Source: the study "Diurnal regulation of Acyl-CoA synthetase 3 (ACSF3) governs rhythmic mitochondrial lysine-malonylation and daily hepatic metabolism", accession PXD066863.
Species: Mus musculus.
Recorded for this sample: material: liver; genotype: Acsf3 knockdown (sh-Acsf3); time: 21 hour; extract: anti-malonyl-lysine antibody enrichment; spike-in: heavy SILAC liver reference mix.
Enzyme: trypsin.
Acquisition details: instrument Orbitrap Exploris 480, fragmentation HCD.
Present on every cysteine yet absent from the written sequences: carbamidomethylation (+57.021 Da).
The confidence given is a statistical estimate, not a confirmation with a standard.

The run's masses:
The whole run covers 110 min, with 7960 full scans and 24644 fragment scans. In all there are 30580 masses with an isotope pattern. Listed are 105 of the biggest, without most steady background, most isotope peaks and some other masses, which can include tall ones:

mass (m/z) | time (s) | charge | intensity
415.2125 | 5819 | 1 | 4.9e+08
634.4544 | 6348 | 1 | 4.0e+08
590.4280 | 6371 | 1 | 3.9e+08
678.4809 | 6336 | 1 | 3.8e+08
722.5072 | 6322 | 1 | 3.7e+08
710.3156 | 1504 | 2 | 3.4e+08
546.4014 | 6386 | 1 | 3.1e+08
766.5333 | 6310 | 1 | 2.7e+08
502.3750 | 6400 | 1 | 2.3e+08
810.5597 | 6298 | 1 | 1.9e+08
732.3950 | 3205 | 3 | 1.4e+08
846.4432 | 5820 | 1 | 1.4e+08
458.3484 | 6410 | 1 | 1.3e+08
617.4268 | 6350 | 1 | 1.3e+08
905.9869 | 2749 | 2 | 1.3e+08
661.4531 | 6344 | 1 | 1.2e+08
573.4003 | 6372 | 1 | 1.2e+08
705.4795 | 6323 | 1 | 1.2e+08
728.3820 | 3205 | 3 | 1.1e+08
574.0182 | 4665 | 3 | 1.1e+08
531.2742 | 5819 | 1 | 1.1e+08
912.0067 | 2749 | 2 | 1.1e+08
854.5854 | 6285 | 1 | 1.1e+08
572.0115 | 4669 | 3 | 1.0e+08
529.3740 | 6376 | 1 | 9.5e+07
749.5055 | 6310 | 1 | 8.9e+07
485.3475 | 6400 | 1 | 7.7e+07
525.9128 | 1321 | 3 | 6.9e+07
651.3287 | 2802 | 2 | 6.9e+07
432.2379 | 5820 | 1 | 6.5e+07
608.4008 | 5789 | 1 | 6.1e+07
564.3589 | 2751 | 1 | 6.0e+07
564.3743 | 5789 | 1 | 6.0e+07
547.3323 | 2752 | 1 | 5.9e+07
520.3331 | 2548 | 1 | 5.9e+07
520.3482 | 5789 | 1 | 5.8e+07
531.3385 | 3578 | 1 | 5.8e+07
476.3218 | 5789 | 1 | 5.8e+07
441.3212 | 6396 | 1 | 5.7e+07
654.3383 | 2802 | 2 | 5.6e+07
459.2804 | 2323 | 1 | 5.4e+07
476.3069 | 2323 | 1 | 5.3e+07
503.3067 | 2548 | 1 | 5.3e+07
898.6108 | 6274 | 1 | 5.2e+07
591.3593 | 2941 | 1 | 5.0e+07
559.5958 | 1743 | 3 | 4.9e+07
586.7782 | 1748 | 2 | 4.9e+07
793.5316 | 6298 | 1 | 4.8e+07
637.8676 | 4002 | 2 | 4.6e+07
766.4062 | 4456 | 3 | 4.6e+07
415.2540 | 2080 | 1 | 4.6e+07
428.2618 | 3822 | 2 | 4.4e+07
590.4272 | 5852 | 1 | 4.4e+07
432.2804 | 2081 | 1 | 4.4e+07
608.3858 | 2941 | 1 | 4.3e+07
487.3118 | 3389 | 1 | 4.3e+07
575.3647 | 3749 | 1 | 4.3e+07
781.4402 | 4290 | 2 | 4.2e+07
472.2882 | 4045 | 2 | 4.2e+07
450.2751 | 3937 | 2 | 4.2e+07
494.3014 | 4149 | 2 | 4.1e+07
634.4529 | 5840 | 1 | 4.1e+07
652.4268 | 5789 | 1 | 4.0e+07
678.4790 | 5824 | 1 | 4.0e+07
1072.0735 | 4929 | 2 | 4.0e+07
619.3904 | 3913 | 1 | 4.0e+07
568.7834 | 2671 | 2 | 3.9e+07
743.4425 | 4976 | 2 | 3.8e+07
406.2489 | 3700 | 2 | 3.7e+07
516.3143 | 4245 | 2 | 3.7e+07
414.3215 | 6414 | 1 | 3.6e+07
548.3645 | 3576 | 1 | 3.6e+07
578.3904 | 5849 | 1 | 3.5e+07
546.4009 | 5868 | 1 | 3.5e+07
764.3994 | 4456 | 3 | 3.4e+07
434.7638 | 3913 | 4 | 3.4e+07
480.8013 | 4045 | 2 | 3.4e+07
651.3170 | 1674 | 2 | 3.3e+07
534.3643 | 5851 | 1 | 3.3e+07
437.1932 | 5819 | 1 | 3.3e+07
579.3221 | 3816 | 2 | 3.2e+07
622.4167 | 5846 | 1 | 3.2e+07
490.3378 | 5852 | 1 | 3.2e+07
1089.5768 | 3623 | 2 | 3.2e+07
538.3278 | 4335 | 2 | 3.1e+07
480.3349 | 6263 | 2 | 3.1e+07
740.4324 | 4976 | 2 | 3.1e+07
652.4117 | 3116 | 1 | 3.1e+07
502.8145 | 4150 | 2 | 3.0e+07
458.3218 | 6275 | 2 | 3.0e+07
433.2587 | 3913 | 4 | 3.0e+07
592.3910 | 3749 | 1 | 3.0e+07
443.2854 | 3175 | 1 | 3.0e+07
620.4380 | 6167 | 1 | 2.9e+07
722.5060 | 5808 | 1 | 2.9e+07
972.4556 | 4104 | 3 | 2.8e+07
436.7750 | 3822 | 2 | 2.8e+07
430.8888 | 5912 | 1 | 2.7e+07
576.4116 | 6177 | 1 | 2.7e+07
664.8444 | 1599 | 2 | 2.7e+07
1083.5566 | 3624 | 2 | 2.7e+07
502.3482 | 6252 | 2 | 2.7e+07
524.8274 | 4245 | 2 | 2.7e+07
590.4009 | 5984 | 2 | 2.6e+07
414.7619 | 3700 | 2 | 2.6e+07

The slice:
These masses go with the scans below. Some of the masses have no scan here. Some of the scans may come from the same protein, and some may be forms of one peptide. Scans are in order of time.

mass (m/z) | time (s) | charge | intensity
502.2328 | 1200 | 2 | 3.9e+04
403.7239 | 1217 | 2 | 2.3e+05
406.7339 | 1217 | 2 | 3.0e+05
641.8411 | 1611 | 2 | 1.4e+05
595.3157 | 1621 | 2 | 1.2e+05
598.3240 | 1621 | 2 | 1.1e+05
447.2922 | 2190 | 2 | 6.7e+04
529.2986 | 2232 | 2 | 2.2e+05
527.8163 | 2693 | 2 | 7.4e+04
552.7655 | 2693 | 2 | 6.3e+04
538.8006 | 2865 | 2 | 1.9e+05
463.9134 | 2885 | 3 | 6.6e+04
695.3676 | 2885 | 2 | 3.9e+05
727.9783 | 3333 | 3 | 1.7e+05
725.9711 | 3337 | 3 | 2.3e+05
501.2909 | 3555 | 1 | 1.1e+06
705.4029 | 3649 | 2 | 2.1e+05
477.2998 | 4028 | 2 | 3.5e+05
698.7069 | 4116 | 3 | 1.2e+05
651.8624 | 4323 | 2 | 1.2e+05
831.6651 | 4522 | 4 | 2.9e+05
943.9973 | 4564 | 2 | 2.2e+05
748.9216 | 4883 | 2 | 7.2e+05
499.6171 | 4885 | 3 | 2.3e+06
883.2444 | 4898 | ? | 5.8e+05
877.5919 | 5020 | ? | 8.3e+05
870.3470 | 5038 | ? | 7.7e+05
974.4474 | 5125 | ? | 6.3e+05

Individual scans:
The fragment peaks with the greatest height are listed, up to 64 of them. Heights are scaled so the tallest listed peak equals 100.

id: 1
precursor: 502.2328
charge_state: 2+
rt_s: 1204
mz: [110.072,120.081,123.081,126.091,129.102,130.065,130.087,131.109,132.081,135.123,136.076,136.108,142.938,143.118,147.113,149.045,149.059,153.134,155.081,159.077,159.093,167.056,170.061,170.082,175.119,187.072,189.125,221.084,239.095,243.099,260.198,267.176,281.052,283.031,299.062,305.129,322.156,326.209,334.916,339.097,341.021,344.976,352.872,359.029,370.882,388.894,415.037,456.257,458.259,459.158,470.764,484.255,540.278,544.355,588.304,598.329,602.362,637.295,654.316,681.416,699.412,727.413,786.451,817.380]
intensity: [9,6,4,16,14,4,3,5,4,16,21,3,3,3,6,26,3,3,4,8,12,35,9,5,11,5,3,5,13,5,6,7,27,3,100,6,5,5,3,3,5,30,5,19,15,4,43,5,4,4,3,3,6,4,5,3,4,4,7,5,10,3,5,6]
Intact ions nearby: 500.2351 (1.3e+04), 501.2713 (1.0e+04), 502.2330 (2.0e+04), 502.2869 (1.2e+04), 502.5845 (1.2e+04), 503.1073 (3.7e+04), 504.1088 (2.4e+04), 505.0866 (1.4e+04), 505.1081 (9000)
What each peak is: y1 at 153.134, y2 at 267.176, y5 at 540.278, y6 at 654.316, y7 at 817.380, y1-H2O at 135.123, y1-NH3 at 136.108, y6-NH3 at 637.295, a2 at 322.156, imm Y at 136.076, imm W at 159.093
Interpretation: WYNGTDNK(+6.02)
Confidence: 90%
Lower-ranked matches: none found
Protein: Aspartate aminotransferase, cytoplasmic (Got1, P05201)

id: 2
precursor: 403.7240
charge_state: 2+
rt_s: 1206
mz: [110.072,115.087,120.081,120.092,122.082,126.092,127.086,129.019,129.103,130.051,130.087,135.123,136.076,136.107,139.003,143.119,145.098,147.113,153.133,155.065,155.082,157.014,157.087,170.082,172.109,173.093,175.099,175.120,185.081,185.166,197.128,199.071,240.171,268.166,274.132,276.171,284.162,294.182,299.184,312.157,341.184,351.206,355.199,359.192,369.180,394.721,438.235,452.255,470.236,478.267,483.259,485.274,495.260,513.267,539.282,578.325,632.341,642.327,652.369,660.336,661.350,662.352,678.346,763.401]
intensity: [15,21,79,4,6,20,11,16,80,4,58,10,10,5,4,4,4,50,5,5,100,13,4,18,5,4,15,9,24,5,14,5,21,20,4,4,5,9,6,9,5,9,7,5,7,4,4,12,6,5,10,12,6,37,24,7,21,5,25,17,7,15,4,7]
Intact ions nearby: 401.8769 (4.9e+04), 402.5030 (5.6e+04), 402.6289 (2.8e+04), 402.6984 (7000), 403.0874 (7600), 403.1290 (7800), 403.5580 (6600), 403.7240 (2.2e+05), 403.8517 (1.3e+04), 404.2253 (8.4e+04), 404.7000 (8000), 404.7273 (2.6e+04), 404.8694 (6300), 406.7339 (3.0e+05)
What each peak is: y1 at 147.113, y2 at 294.182, y5 at 539.282, y6 at 652.369, b2 at 155.082, b3 at 268.166, b6 at 513.267, b7 at 660.336, y1-H2O at 129.103, y1-NH3 at 130.087, y2-H2O at 276.171, b6-H2O at 495.260, b7-H2O at 642.327, a2 at 127.086, a3 at 240.171, a6 at 485.274, a7 at 632.341, parent-H2O++ at 394.721, int(LGTS) at 359.192, imm F at 120.081
Interpretation: GPLGTSFK
Confidence: 75%
Lower-ranked matches: none found
Protein: Thioredoxin-interacting protein (Txnip, Q8BG60), if the peptide is right

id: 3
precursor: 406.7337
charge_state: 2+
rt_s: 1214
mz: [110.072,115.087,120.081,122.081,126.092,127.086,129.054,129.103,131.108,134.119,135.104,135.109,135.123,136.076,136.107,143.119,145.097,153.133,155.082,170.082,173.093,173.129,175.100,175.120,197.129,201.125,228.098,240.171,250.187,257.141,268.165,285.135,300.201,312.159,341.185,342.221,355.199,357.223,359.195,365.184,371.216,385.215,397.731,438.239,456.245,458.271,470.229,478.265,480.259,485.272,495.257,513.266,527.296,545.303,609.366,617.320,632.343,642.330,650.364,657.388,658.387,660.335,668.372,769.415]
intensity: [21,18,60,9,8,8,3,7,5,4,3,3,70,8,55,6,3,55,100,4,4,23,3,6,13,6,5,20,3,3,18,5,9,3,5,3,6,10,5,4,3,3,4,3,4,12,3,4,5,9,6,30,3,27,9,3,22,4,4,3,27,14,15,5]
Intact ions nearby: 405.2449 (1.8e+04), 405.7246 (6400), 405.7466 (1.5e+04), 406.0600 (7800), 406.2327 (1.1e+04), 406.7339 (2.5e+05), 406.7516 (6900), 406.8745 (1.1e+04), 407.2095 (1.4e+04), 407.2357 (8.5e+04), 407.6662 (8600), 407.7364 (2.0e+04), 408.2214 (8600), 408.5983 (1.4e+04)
What each peak is: y1 at 153.133, y2 at 300.201, y5 at 545.303, y6 at 658.387, b2 at 155.082, b3 at 268.165, b6 at 513.266, b7 at 660.335, y1-H2O at 135.123, y1-NH3 at 136.107, y5-H2O at 527.296, b6-H2O at 495.257, b7-H2O at 642.330, a2 at 127.086, a3 at 240.171, a6 at 485.272, a7 at 632.343, parent-H2O++ at 397.731, int(LGTS) at 359.195, int(PLGTS) at 456.245, imm F at 120.081
Interpretation: GPLGTSFK(+6.02)
Confidence: 90%
Lower-ranked matches: none found
Protein: Thioredoxin-interacting protein (Txnip, Q8BG60)

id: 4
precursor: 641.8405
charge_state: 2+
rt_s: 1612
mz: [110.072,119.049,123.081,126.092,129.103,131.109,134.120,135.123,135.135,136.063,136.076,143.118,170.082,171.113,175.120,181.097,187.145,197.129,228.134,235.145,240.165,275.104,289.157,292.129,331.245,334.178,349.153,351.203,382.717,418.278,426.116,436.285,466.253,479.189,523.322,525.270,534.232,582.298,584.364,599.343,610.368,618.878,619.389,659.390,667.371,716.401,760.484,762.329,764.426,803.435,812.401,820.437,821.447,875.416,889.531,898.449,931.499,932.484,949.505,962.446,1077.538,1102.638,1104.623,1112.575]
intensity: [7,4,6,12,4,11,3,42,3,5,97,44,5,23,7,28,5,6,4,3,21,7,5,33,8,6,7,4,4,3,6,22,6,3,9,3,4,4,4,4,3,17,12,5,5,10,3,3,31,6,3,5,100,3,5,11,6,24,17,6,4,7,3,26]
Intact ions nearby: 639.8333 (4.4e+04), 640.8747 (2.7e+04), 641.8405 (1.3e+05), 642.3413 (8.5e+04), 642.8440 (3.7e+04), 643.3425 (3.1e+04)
What each peak is: y2 at 240.165, y4 at 436.285, y5 at 523.322, y7 at 667.371, y8 at 764.426, y8++ at 382.717, y9 at 821.447, y10 at 949.505, y11 at 1112.575, b2 at 171.113, b3 at 334.178, y4-H2O at 418.278, y9-H2O at 803.435, y10-H2O at 931.499, y10-NH3 at 932.484, y10-H2O++ at 466.253, a2 at 143.118, int(PV) at 197.129, int(YQ) at 292.129, int(PVK(+6.02)) at 331.245, int(YQG) at 349.153, int(PGSSPV) at 525.270, imm Y at 136.076
Interpretation: AVYQGPGSSPVK(+6.02)S
Confidence: 99%
Lower-ranked matches: none found
Protein: Catechol O-methyltransferase (Comt, O88587)

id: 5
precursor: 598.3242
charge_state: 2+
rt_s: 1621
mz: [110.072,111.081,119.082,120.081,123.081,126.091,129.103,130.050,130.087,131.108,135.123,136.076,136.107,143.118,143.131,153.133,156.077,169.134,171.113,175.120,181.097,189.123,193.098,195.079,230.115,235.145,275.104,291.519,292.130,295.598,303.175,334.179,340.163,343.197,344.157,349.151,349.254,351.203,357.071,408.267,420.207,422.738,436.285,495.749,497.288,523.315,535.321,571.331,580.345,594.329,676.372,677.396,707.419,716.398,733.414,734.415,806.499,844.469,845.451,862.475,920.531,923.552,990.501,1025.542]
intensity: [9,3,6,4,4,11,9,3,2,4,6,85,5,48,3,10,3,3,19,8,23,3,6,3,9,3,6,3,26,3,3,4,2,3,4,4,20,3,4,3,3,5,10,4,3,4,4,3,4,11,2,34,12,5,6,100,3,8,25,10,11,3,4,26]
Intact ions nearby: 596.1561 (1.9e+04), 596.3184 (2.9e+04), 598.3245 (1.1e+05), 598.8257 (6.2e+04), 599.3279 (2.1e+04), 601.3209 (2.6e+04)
Against scan 4, this peptide measures about 87.03 Da lighter. Shared peaks include that scan's b2 and b3. Shifted by that mass: that scan's y2 to 153.133 (y1 here), y4 to 349.254 (y3 here), y5 to 436.285 (y4 here), y7 to 580.345 (y6 here), y8 to 677.396 (y7 here).
What each peak is: y1 at 153.133, y3 at 349.254, y4 at 436.285, y5 at 523.315, y6 at 580.345, y7 at 677.396, y8 at 734.415, y9 at 862.475, y10 at 1025.542, b2 at 171.113, b3 at 334.179, y1-H2O at 135.123, y1-NH3 at 136.107, y8-H2O at 716.398, y9-H2O at 844.469, y9-NH3 at 845.451, y9-H2O++ at 422.738, a2 at 143.118, int(YQ) at 292.130, int(QGPG) at 340.163, int(YQG) at 349.151, imm Y at 136.076
Interpretation: AVYQGPGSSPVK(+6.02)
Confidence: 99%
Lower-ranked matches: none found
Protein: Catechol O-methyltransferase (Comt, O88587)

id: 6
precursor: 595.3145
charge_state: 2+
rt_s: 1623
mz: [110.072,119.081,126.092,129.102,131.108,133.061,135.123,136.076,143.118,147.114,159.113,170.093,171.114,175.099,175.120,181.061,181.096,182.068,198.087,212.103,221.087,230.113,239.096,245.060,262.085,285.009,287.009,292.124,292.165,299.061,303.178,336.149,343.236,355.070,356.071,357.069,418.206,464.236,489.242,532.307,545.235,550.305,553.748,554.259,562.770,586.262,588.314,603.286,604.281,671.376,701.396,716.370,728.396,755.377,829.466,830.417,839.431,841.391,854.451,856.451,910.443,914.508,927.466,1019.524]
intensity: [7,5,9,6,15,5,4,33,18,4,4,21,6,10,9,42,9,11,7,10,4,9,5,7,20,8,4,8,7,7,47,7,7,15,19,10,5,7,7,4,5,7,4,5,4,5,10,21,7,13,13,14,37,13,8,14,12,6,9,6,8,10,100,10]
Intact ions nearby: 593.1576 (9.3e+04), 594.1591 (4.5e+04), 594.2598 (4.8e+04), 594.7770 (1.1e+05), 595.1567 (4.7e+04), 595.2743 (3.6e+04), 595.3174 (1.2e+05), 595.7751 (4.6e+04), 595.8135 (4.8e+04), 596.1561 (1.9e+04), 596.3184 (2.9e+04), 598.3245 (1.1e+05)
Compared with scan 5, the neutral mass is about 6.02 Da lighter. Shared peaks include that scan's b2. Shifted by that mass: that scan's y1 to 147.114, y3 to 343.236, y7 to 671.376, y8 to 728.396, y9 to 856.451.
What each peak is: y1 at 147.114, y3 at 343.236, y7 at 671.376, y8 at 728.396, y9 at 856.451, y10 at 1019.524, b2 at 171.114, y1-H2O at 129.102, y9-NH3 at 839.431, a2 at 143.118, imm Y at 136.076
Interpretation: AVYQGPGSSPVK
Confidence: 99%
Lower-ranked matches: none found
Protein: Catechol O-methyltransferase (Comt, O88587)

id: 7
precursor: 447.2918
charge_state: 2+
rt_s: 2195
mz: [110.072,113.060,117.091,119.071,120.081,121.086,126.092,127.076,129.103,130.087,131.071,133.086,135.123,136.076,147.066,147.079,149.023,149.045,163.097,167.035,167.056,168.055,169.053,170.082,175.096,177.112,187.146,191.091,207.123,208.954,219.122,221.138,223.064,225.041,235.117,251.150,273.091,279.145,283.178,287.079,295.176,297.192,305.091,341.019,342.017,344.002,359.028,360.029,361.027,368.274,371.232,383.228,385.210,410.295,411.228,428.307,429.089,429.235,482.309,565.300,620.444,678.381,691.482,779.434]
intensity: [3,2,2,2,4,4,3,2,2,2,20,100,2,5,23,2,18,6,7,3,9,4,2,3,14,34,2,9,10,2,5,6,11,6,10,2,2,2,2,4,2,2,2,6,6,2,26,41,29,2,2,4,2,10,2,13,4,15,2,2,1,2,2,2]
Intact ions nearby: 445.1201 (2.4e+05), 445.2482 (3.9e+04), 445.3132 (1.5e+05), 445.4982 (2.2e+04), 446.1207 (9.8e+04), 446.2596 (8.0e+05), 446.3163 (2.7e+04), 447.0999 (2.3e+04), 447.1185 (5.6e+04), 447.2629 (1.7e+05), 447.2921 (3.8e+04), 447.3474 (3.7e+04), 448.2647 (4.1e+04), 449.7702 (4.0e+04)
What each peak is: y6 at 620.444, y7 at 691.482, y1-H2O at 135.123
Interpretation: TTAAAVILK(+6.02)
Confidence: 35%
Lower-ranked matches: none found
Protein: Microsomal triglyceride transfer protein large subunit (Mttp, O08601), if the peptide is right

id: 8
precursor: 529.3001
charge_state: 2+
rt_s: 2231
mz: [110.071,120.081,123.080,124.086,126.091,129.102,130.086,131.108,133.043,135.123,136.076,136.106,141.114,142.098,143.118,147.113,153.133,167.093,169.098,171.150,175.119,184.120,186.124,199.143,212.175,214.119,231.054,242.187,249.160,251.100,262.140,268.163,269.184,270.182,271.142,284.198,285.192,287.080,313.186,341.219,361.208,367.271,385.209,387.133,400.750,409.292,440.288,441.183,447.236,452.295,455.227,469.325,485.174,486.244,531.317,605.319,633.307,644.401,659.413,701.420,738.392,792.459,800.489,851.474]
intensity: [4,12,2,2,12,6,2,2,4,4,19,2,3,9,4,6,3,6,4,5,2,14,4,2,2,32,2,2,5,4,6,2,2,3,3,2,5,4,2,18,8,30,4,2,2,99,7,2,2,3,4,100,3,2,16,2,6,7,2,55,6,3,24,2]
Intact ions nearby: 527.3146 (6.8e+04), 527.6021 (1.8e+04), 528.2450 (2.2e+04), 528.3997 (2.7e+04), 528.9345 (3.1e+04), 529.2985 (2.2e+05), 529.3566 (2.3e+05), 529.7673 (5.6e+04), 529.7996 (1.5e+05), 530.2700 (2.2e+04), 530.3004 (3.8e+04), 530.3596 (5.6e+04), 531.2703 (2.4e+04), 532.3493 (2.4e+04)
What each peak is: y1 at 147.113, y2 at 262.140, y3 at 361.208, b3 at 214.119, b4 at 313.186, y1-H2O at 129.102, y1-NH3 at 130.086, b9-H2O++ at 447.236, a3 at 186.124, a4 at 285.192
Interpretation: GGVVGIK(+86.00)VDK
Confidence: 90%
Lower-ranked matches: none found
Protein: Fructose-bisphosphate aldolase A (Aldoa, P05064)

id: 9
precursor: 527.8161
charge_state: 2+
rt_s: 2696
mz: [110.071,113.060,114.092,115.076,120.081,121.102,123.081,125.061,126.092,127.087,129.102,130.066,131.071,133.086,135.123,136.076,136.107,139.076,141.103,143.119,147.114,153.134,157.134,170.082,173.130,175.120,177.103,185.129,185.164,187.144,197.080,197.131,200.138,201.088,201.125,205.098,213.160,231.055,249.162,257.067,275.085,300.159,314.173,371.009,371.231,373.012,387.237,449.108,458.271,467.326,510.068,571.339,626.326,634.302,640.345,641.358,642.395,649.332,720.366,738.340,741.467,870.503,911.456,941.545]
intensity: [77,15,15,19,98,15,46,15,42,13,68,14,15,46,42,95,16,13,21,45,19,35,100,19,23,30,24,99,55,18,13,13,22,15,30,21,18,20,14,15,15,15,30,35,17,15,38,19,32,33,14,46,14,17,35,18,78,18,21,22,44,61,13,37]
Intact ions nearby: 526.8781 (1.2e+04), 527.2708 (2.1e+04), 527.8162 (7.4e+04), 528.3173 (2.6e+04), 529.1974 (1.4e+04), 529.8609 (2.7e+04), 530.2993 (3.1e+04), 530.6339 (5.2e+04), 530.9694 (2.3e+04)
What each peak is: y1 at 153.134, y3 at 387.237, y4 at 458.271, y6 at 642.395, y7 at 741.467, y7++ at 371.231, y8 at 870.503, y9 at 941.545, b2 at 185.129, b3 at 314.173, y1-H2O at 135.123, y1-NH3 at 136.107, a2 at 157.134, int(AEV) at 300.159, imm Y at 136.076
Interpretation: LAEVALAYAK(+6.02)
Confidence: 99%
Lower-ranked matches: none found
Protein: Delta-aminolevulinic acid dehydratase (Alad, P10518)

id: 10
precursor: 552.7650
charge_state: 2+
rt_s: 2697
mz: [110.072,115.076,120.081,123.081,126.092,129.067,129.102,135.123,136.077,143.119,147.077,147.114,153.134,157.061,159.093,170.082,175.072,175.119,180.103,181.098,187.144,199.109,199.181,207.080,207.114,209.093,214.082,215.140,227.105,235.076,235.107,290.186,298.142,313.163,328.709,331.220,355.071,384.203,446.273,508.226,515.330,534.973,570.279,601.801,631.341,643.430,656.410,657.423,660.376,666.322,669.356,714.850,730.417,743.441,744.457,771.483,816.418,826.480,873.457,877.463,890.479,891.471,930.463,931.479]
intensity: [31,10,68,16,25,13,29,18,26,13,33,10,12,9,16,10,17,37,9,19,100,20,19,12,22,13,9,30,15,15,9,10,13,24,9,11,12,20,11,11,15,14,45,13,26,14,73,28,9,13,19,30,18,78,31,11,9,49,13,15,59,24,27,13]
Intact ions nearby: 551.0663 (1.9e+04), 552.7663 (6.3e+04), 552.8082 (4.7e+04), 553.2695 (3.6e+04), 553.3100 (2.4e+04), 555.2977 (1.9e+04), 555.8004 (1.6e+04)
What each peak is: y1 at 153.134, y2 at 313.163, y3 at 384.203, y4 at 570.279, y5 at 669.356, y6 at 816.418, y8 at 930.463, b2 at 175.072, y1-H2O at 135.123, b2-H2O at 157.061, b3-H2O at 214.082, a2 at 147.077, imm F at 120.081, imm W at 159.093
Interpretation: SSGGFVWACK(+6.02)
Confidence: 99%
Lower-ranked matches: none found
Protein: Isocitrate dehydrogenase [NADP], mitochondrial (Idh2, P54071)

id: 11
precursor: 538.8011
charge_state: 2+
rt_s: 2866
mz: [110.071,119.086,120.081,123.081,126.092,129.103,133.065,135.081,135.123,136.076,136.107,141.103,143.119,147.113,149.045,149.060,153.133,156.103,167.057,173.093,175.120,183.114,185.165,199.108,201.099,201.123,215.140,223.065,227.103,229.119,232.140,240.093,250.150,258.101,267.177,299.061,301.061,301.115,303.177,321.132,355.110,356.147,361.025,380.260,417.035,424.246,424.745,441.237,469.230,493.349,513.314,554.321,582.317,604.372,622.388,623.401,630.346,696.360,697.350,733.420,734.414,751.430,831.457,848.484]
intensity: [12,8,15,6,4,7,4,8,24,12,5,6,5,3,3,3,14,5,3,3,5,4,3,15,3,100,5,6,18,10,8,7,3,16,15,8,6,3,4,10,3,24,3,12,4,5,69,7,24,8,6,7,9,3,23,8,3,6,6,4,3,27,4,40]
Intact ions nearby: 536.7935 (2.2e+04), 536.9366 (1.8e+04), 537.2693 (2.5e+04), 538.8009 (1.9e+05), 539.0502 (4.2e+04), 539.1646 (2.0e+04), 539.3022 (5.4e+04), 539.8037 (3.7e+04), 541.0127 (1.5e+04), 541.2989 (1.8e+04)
What each peak is: y1 at 153.133, y2 at 267.177, y3 at 380.260, y4 at 493.349, y5 at 622.388, y6 at 751.430, y7 at 848.484, y7++ at 424.745, b2 at 229.119, y1-H2O at 135.123, y1-NH3 at 136.107, y2-NH3 at 250.150, y5-H2O at 604.372, y6-H2O at 733.420, y7-NH3 at 831.457, a2 at 201.123, int(PE-CO) at 199.108, int(PE) at 227.103, int(PEE) at 356.147, int(IPEE) at 469.230, int(PEEIL) at 582.317, int(PEEILN) at 696.360
Interpretation: DIPEEILNK(+6.02)
Confidence: 99%
Lower-ranked matches: none found
Protein: Sulfotransferase 1 family member D1 (Sult1d1, Q3UZZ6)

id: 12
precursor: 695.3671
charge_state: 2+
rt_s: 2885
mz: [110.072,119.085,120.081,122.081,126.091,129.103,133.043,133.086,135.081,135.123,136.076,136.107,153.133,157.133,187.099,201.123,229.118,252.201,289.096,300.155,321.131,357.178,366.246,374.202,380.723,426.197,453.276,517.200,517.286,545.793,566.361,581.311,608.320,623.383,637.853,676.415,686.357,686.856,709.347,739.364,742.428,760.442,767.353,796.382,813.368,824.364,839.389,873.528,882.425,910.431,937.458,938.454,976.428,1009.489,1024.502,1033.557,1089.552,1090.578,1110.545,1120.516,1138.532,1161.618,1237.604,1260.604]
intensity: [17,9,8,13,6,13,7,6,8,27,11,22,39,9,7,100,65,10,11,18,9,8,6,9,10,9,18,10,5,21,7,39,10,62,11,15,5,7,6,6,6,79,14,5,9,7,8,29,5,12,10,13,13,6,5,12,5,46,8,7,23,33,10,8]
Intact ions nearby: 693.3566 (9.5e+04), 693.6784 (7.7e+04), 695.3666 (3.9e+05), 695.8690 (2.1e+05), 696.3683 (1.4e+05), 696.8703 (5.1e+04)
What each peak is: y1 at 153.133, y2 at 252.201, y3 at 366.246, y4 at 453.276, y5 at 566.361, y6 at 623.383, y7 at 760.442, y7++ at 380.723, y8 at 873.528, y9 at 1033.557, y9++ at 517.286, y10 at 1090.578, y10++ at 545.793, y11 at 1161.618, y11++ at 581.311, y12++ at 637.853, b2 at 229.118, b3 at 300.155, b4 at 357.178, b7 at 767.353, b9 at 937.458, b11 at 1138.532, b12 at 1237.604, y1-H2O at 135.123, y1-NH3 at 136.107, y7-H2O at 742.428, b11-H2O at 1120.516, a2 at 201.123, parent-H2O++ at 686.357, parent-NH3++ at 686.856, int(AGC) at 289.096, imm H at 110.072, imm C(cam) at 133.043
Interpretation: DLAGCIHGLSNVK(+6.02)
Confidence: 99%
Lower-ranked matches: none found
Protein: Isocitrate dehydrogenase [NADP], mitochondrial (Idh2, P54071)

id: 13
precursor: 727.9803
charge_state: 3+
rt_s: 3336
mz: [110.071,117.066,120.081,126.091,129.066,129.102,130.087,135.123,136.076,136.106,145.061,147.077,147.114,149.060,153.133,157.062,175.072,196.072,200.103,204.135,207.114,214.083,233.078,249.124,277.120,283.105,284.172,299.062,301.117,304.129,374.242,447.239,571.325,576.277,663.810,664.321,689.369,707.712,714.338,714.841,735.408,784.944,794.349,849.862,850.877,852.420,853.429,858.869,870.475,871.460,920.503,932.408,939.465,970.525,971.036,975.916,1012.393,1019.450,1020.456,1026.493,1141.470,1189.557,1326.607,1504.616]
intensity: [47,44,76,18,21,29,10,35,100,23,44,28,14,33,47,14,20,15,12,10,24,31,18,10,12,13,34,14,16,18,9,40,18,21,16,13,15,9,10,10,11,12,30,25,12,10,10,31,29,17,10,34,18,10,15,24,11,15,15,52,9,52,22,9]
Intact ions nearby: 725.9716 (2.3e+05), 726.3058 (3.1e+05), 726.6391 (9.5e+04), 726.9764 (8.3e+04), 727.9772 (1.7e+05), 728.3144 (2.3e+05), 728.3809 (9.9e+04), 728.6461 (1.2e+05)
What each peak is: y1 at 153.133, y2 at 284.172, y3 at 447.239, y4 at 576.277, y5 at 689.369, y6 at 852.420, y7 at 939.465, y8 at 1026.493, y9 at 1189.557, y10 at 1326.607, y10++ at 663.810, y11++ at 714.338, y12++ at 794.349, y13++ at 858.869, y14++ at 932.408, y15++ at 975.916, y16++ at 1019.450, b2 at 145.061, y1-H2O at 135.123, y1-NH3 at 136.106, y13-H2O++ at 849.862, b3-H2O at 214.083, b4-H2O at 301.117, a2 at 117.066, int(SS-CO) at 147.077, int(SS-H2O) at 157.062, int(SS) at 175.072, int(FE-CO) at 249.124, int(FE) at 277.120, imm H at 110.071, imm F at 120.081, imm Y at 136.076, y11++ isotope at 714.841, y6 isotope at 853.429
Interpretation: GSSSFECTHYSSYLEYMK(+6.02)
Confidence: 99%
Lower-ranked matches: none found
Protein: Catechol O-methyltransferase (Comt, O88587)

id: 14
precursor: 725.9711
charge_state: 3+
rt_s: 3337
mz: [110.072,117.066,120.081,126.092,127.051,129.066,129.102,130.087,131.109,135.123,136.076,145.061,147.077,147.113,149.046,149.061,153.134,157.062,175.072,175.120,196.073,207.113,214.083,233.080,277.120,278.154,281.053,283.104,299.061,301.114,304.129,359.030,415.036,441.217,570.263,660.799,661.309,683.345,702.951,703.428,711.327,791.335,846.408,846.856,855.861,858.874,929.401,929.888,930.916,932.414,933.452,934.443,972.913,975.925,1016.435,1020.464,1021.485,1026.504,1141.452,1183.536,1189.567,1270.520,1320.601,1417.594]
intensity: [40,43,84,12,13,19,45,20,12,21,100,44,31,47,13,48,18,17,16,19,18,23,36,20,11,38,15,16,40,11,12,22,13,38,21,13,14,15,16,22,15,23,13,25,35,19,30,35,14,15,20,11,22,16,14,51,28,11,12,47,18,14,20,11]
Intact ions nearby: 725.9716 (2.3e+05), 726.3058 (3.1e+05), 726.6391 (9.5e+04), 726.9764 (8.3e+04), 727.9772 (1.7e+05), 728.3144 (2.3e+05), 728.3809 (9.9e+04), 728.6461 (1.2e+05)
Compared with scan 13, this peptide measures about 6.03 Da lighter. Shared peaks include scan 13's b2. Moved by the same mass: that scan's y3 to 441.217, y4 to 570.263, y5 to 683.345, y6 to 846.408, y8 to 1020.464.
What each peak is: y1 at 147.113, y2 at 278.154, y3 at 441.217, y4 at 570.263, y5 at 683.345, y6 at 846.408, y8 at 1020.464, y9 at 1183.536, y10 at 1320.601, y10++ at 660.799, y11++ at 711.327, y12++ at 791.335, y13++ at 855.861, y14++ at 929.401, y15++ at 972.913, y16++ at 1016.435, b2 at 145.061, y1-H2O at 129.102, y1-NH3 at 130.087, y4-NH3++ at 277.120, y13-H2O++ at 846.856, b2-H2O at 127.051, b3-H2O at 214.083, b4-H2O at 301.114, a2 at 117.066, int(SS-CO) at 147.077, int(SS-H2O) at 157.062, int(SS) at 175.072, imm H at 110.072, imm F at 120.081, imm Y at 136.076
Interpretation: GSSSFECTHYSSYLEYMK
Confidence: 99%
Lower-ranked matches: none found
Protein: Catechol O-methyltransferase (Comt, O88587)

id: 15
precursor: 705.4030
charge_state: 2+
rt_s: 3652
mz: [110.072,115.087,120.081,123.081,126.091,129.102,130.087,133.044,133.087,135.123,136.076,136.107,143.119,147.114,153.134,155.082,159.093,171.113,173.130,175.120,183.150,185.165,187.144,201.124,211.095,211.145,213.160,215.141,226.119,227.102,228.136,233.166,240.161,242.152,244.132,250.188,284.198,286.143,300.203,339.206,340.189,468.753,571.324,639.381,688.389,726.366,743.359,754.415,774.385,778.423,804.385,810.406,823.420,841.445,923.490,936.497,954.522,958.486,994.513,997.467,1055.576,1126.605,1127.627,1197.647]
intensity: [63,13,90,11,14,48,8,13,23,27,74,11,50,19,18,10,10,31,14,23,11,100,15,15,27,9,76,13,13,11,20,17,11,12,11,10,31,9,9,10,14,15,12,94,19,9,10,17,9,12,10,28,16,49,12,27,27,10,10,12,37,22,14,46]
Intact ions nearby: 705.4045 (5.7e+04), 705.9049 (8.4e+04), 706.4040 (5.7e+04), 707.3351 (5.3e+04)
What each peak is: y1 at 153.134, y2 at 300.203, y5 at 639.381, y6 at 754.415, y7 at 841.445, y8 at 954.522, y9 at 1055.576, y10 at 1126.605, y11 at 1197.647, b2 at 213.160, b3 at 284.198, y1-H2O at 135.123, y1-NH3 at 136.107, y7-H2O at 823.420, y8-H2O++ at 468.753, a2 at 185.165, int(VA-CO) at 143.119, int(VA) at 171.113, int(LS-CO) at 173.130, int(TL-CO) at 187.144, int(LS) at 201.124, int(TL) at 215.141, int(AAT-H2O) at 226.119, int(PE) at 227.102, int(VAA) at 242.152, int(AAT) at 244.132, int(PEL) at 340.189, imm F at 120.081
Interpretation: IVAATLSDPELFK(+6.02)
Confidence: 99%
Lower-ranked matches: none found
Protein: Aspartate aminotransferase, cytoplasmic (Got1, P05201)

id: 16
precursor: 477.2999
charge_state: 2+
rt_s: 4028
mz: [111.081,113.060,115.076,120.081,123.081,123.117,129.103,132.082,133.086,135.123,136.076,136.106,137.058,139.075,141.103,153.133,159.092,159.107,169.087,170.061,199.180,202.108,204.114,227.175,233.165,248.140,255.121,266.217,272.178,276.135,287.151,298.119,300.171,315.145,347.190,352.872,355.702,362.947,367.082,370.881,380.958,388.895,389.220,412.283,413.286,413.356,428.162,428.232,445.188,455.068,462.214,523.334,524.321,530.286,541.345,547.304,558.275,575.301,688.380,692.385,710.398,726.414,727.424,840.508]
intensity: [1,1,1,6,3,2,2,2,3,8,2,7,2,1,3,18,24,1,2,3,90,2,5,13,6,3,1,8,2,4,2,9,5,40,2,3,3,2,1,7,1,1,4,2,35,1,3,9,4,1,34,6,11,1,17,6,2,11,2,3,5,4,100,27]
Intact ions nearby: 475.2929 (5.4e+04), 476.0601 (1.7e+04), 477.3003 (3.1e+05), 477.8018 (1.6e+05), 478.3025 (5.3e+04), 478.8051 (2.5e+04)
What each peak is: y1 at 153.133, y2 at 266.217, y3 at 413.286, y4 at 541.345, y5 at 727.424, y6 at 840.508, b2 at 227.175, b5 at 688.380, y1-H2O at 135.123, y1-NH3 at 136.106, y4-H2O at 523.334, y4-NH3 at 524.321, y5-NH3 at 710.398, y5-NH3++ at 355.702, a2 at 199.180, int(QF-CO) at 248.140, int(IW-CO) at 272.178, int(QF) at 276.135, int(WQ-CO) at 287.151, int(IW) at 300.171, int(WQ) at 315.145, int(QFI) at 389.220, int(IWQ) at 428.232, int(WQF) at 462.214, int(IWQF) at 575.301, imm F at 120.081, imm W at 159.092
Interpretation: IIWQFIK(+6.02)
Confidence: 99%
Lower-ranked matches: none found
Protein: Isocitrate dehydrogenase [NADP], mitochondrial (Idh2, P54071) (or a close relative)

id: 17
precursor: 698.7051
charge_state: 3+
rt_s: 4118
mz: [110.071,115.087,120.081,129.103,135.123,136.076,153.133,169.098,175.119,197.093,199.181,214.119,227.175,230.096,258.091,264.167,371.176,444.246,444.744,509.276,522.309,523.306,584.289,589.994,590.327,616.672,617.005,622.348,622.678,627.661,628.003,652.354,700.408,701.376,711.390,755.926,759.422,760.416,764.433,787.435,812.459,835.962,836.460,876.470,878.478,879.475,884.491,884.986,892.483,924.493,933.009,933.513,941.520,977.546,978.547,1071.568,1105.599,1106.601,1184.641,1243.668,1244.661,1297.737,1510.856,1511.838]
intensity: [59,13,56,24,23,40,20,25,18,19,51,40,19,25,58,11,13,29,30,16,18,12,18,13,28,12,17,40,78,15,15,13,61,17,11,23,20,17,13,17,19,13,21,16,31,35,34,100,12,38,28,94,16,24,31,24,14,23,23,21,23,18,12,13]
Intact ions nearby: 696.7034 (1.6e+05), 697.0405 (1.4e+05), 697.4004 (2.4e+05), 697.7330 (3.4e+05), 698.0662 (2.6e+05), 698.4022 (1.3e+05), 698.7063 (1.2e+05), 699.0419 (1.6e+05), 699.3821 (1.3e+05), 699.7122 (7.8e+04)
What each peak is: y1 at 153.133, y6 at 787.435, y7 at 924.493, y8 at 1071.568, y9 at 1184.641, y10 at 1297.737, y13 at 1510.856, y13++ at 755.926, y14++ at 812.459, y15++ at 892.483, b2 at 214.119, b5 at 584.289, y1-H2O at 135.123, y2-NH3 at 264.167, b2-NH3 at 197.093, int(PCI) at 371.176, imm H at 110.071, imm F at 120.081, imm Y at 136.076
Interpretation: VNPCIGGVILFHETLYQK(+6.02)
Confidence: 90%
Lower-ranked matches: none found
Protein: Fructose-bisphosphate aldolase A (Aldoa, P05064)

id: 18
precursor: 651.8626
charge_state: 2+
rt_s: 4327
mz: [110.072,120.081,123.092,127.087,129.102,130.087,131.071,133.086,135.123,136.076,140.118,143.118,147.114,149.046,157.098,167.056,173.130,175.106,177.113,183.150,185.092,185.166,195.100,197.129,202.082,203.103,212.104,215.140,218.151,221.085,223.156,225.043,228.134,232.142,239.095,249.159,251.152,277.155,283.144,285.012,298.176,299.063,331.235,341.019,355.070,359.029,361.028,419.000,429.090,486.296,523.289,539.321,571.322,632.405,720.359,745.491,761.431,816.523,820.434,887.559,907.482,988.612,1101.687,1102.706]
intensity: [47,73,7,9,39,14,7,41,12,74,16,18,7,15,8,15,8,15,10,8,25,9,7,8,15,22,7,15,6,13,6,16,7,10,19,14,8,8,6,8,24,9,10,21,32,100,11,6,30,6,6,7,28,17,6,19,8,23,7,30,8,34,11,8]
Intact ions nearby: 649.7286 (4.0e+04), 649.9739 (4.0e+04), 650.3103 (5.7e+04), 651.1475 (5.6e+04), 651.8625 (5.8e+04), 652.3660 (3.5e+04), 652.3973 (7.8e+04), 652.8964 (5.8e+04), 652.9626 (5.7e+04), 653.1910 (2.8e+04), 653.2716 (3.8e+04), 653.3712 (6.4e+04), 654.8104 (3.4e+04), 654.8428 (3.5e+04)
What each peak is: -
Interpretation: unassigned

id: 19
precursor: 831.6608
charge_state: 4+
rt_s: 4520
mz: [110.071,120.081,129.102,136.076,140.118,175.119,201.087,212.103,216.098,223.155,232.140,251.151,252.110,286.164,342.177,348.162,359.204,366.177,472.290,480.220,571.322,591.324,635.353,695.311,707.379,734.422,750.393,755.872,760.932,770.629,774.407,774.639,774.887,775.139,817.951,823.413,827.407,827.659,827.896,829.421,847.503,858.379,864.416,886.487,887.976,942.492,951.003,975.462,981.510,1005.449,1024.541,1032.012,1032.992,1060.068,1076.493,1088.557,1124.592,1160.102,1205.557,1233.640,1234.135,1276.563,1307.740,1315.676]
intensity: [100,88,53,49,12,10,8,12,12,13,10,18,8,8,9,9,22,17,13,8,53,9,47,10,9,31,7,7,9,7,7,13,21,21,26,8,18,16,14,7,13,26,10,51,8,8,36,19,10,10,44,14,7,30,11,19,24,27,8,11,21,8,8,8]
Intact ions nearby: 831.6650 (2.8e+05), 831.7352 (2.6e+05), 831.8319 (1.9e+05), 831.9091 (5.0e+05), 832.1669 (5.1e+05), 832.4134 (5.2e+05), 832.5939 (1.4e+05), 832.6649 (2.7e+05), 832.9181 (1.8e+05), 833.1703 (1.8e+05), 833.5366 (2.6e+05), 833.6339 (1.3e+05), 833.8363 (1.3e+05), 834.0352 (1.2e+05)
What each peak is: y1 at 175.119, y3 at 359.204, y4 at 472.290, y5 at 635.353, y6 at 734.422, y7 at 847.503, y11 at 1307.740, y13++ at 760.932, y14++ at 817.951, y15++ at 886.487, y15+++ at 591.324, y16++ at 951.003, y17++ at 1024.541, y18++ at 1060.068, y19++ at 1124.592, y20++ at 1160.102, y21++ at 1233.640, y26++++ at 774.639, b3 at 366.177, b4 at 480.220, b6 at 695.311, b6++ at 348.162, b7 at 858.379, b8 at 1005.449, b9 at 1076.493, b11 at 1276.563, y3-NH3 at 342.177, y16-NH3++ at 942.492, parent-NH3++++ at 827.407, int(AE) at 201.087, int(NT) at 216.098, int(HN) at 252.110, imm H at 110.071, imm F at 120.081, imm Y at 136.076, y26++++ isotope at 774.887, y26++++ 2nd isotope at 775.139, parent-NH3++++ isotope at 827.659, y21++ isotope at 1234.135
Interpretation: LDHNTNYFAEAFEHNGRPYSLLVYIPSR
Confidence: 99%
Lower-ranked matches: none found
Protein: 1,4-alpha-glucan-branching enzyme (Gbe1, Q9D6Y9)

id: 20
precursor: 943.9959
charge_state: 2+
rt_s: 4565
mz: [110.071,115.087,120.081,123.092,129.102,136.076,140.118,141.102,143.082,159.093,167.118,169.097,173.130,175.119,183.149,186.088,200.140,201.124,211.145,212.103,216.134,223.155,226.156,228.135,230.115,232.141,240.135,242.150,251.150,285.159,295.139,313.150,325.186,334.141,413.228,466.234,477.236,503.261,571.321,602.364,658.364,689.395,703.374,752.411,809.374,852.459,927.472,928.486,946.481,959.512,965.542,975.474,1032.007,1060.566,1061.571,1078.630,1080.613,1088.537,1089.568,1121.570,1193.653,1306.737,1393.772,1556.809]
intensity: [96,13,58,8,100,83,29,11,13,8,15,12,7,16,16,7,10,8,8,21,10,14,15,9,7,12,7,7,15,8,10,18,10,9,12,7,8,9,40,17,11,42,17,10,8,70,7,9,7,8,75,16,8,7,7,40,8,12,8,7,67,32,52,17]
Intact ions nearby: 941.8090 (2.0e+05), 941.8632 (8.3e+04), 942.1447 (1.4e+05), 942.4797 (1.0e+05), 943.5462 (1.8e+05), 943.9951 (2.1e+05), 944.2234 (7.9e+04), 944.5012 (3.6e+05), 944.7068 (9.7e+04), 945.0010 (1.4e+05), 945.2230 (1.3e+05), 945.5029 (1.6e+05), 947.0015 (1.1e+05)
What each peak is: y1 at 175.119, y6 at 602.364, y7 at 689.395, y8 at 852.459, y9 at 965.542, y10 at 1078.630, y11 at 1193.653, y12 at 1306.737, y13 at 1393.772, b2 at 143.082, b3 at 230.115, b8 at 809.374, b3-H2O at 212.103, b4-H2O at 313.150, a2 at 115.087, int(SL-CO) at 173.130, int(SL) at 201.124, imm Y at 136.076
Interpretation: AASTYSLDILYSGSGILR
Confidence: 99%
Lower-ranked matches: none found
Protein: Microsomal triglyceride transfer protein large subunit (Mttp, O08601)

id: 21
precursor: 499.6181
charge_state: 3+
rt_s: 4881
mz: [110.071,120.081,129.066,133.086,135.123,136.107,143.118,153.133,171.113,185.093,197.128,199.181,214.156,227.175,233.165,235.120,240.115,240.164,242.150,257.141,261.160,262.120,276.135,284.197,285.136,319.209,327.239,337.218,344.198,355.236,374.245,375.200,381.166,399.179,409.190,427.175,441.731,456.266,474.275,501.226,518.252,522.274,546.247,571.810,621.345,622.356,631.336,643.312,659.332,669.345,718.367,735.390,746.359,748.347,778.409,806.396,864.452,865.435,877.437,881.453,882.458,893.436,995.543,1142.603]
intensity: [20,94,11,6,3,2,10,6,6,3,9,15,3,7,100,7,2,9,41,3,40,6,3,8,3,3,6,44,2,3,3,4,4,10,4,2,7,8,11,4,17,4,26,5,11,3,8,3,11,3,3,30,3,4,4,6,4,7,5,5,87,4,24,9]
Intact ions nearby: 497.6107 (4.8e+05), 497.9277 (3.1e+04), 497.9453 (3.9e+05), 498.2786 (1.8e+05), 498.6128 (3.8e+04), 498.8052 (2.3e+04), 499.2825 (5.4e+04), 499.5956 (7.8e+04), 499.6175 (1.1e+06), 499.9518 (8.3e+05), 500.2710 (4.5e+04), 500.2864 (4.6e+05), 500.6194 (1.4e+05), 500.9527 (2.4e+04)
What each peak is: y1 at 153.133, y2 at 240.164, y3 at 337.218, y4 at 474.275, y5 at 621.345, y6 at 735.390, y7 at 882.458, y7++ at 441.731, y8 at 995.543, y9 at 1142.603, y9++ at 571.810, b2 at 129.066, b3 at 242.150, b4 at 355.236, y1-H2O at 135.123, y1-NH3 at 136.107, y3-H2O at 319.209, y4-H2O at 456.266, y6-NH3 at 718.367, y7-H2O at 864.452, y7-NH3 at 865.435, a3 at 214.156, a4 at 327.239, int(GL-CO) at 143.118, int(GL) at 171.113, int(PS) at 185.093, int(LL-CO) at 199.181, int(LL) at 227.175, int(LF-CO) at 233.165, int(HP) at 235.120, int(FH-CO) at 257.141, int(LF) at 261.160, int(FN) at 262.120, int(GLL) at 284.197, int(FH) at 285.136, int(LLF) at 374.245, int(IFN) at 375.200, int(NFH) at 399.179, int(FNF) at 409.190, int(FIFN) at 522.274, int(FNFH) at 546.247, imm H at 110.071, imm F at 120.081
Interpretation: AGLLFIFNFHPSK(+6.02)
Confidence: 99%
Lower-ranked matches: none found
Protein: 1,4-alpha-glucan-branching enzyme (Gbe1, Q9D6Y9)

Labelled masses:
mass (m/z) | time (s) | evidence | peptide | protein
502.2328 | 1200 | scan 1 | WYNGTDNK(+6.02) | Got1
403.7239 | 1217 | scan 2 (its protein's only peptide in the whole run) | GPLGTSFK (uncertain) | Txnip, if the peptide is right (rests on one peptide)
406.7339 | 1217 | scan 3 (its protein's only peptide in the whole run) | GPLGTSFK(+6.02) | Txnip (rests on one peptide)
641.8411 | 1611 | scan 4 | AVYQGPGSSPVK(+6.02)S | Comt
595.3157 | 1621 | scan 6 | AVYQGPGSSPVK | Comt
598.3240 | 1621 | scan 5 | AVYQGPGSSPVK(+6.02) | Comt
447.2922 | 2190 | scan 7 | TTAAAVILK(+6.02) (only a guess) | Mttp, if the peptide is right
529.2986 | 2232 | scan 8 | GGVVGIK(+86.00)VDK | Aldoa
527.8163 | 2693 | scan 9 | LAEVALAYAK(+6.02) | Alad
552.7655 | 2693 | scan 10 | SSGGFVWACK(+6.02) | Idh2
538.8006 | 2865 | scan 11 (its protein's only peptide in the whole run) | DIPEEILNK(+6.02) | Sult1d1 (rests on one peptide)
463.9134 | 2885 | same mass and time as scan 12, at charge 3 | DLAGCIHGLSNVK(+6.02) | Idh2
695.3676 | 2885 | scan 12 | DLAGCIHGLSNVK(+6.02) | Idh2
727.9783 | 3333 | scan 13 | GSSSFECTHYSSYLEYMK(+6.02) | Comt
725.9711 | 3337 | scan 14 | GSSSFECTHYSSYLEYMK | Comt
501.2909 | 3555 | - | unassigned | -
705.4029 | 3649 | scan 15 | IVAATLSDPELFK(+6.02) | Got1
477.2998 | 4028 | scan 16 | IIWQFIK(+6.02) | Idh2 (or a close relative)
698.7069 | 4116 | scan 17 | VNPCIGGVILFHETLYQK(+6.02) | Aldoa
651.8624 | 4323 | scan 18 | unassigned | -
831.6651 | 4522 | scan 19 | LDHNTNYFAEAFEHNGRPYSLLVYIPSR | Gbe1
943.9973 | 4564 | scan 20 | AASTYSLDILYSGSGILR | Mttp
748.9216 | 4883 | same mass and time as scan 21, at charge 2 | AGLLFIFNFHPSK(+6.02) | Gbe1
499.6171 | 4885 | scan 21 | AGLLFIFNFHPSK(+6.02) | Gbe1
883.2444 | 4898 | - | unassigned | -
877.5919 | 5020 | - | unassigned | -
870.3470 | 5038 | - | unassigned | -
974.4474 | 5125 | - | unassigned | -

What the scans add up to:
- Scans 1 and 15: 2 peptides of Aspartate aminotransferase, cytoplasmic (Got1, P05201). These scans cover residues 123-130 and 306-318 of its 413 residues.
- Scans 4, 5, 6, 13 and 14: 3 peptides of Catechol O-methyltransferase (Comt, O88587). These scans cover residues 228-245 and 253-265 of its 265 residues.
- Scans 8 and 17: 2 peptides of Fructose-bisphosphate aldolase A (Aldoa, P05064). These scans cover residues 70-87 and 102-111 of its 364 residues.
- Scans 10, 12 and 16: 3 peptides of Isocitrate dehydrogenase [NADP], mitochondrial (Idh2, P54071). These scans cover residues 61-67, 300-309 and 414-426 of its 452 residues. 1 of the peptides could also come from a close relative.
- Scans 19 and 21: 2 peptides of 1,4-alpha-glucan-branching enzyme (Gbe1, Q9D6Y9). These scans cover residues 619-631 and 663-690 of its 702 residues.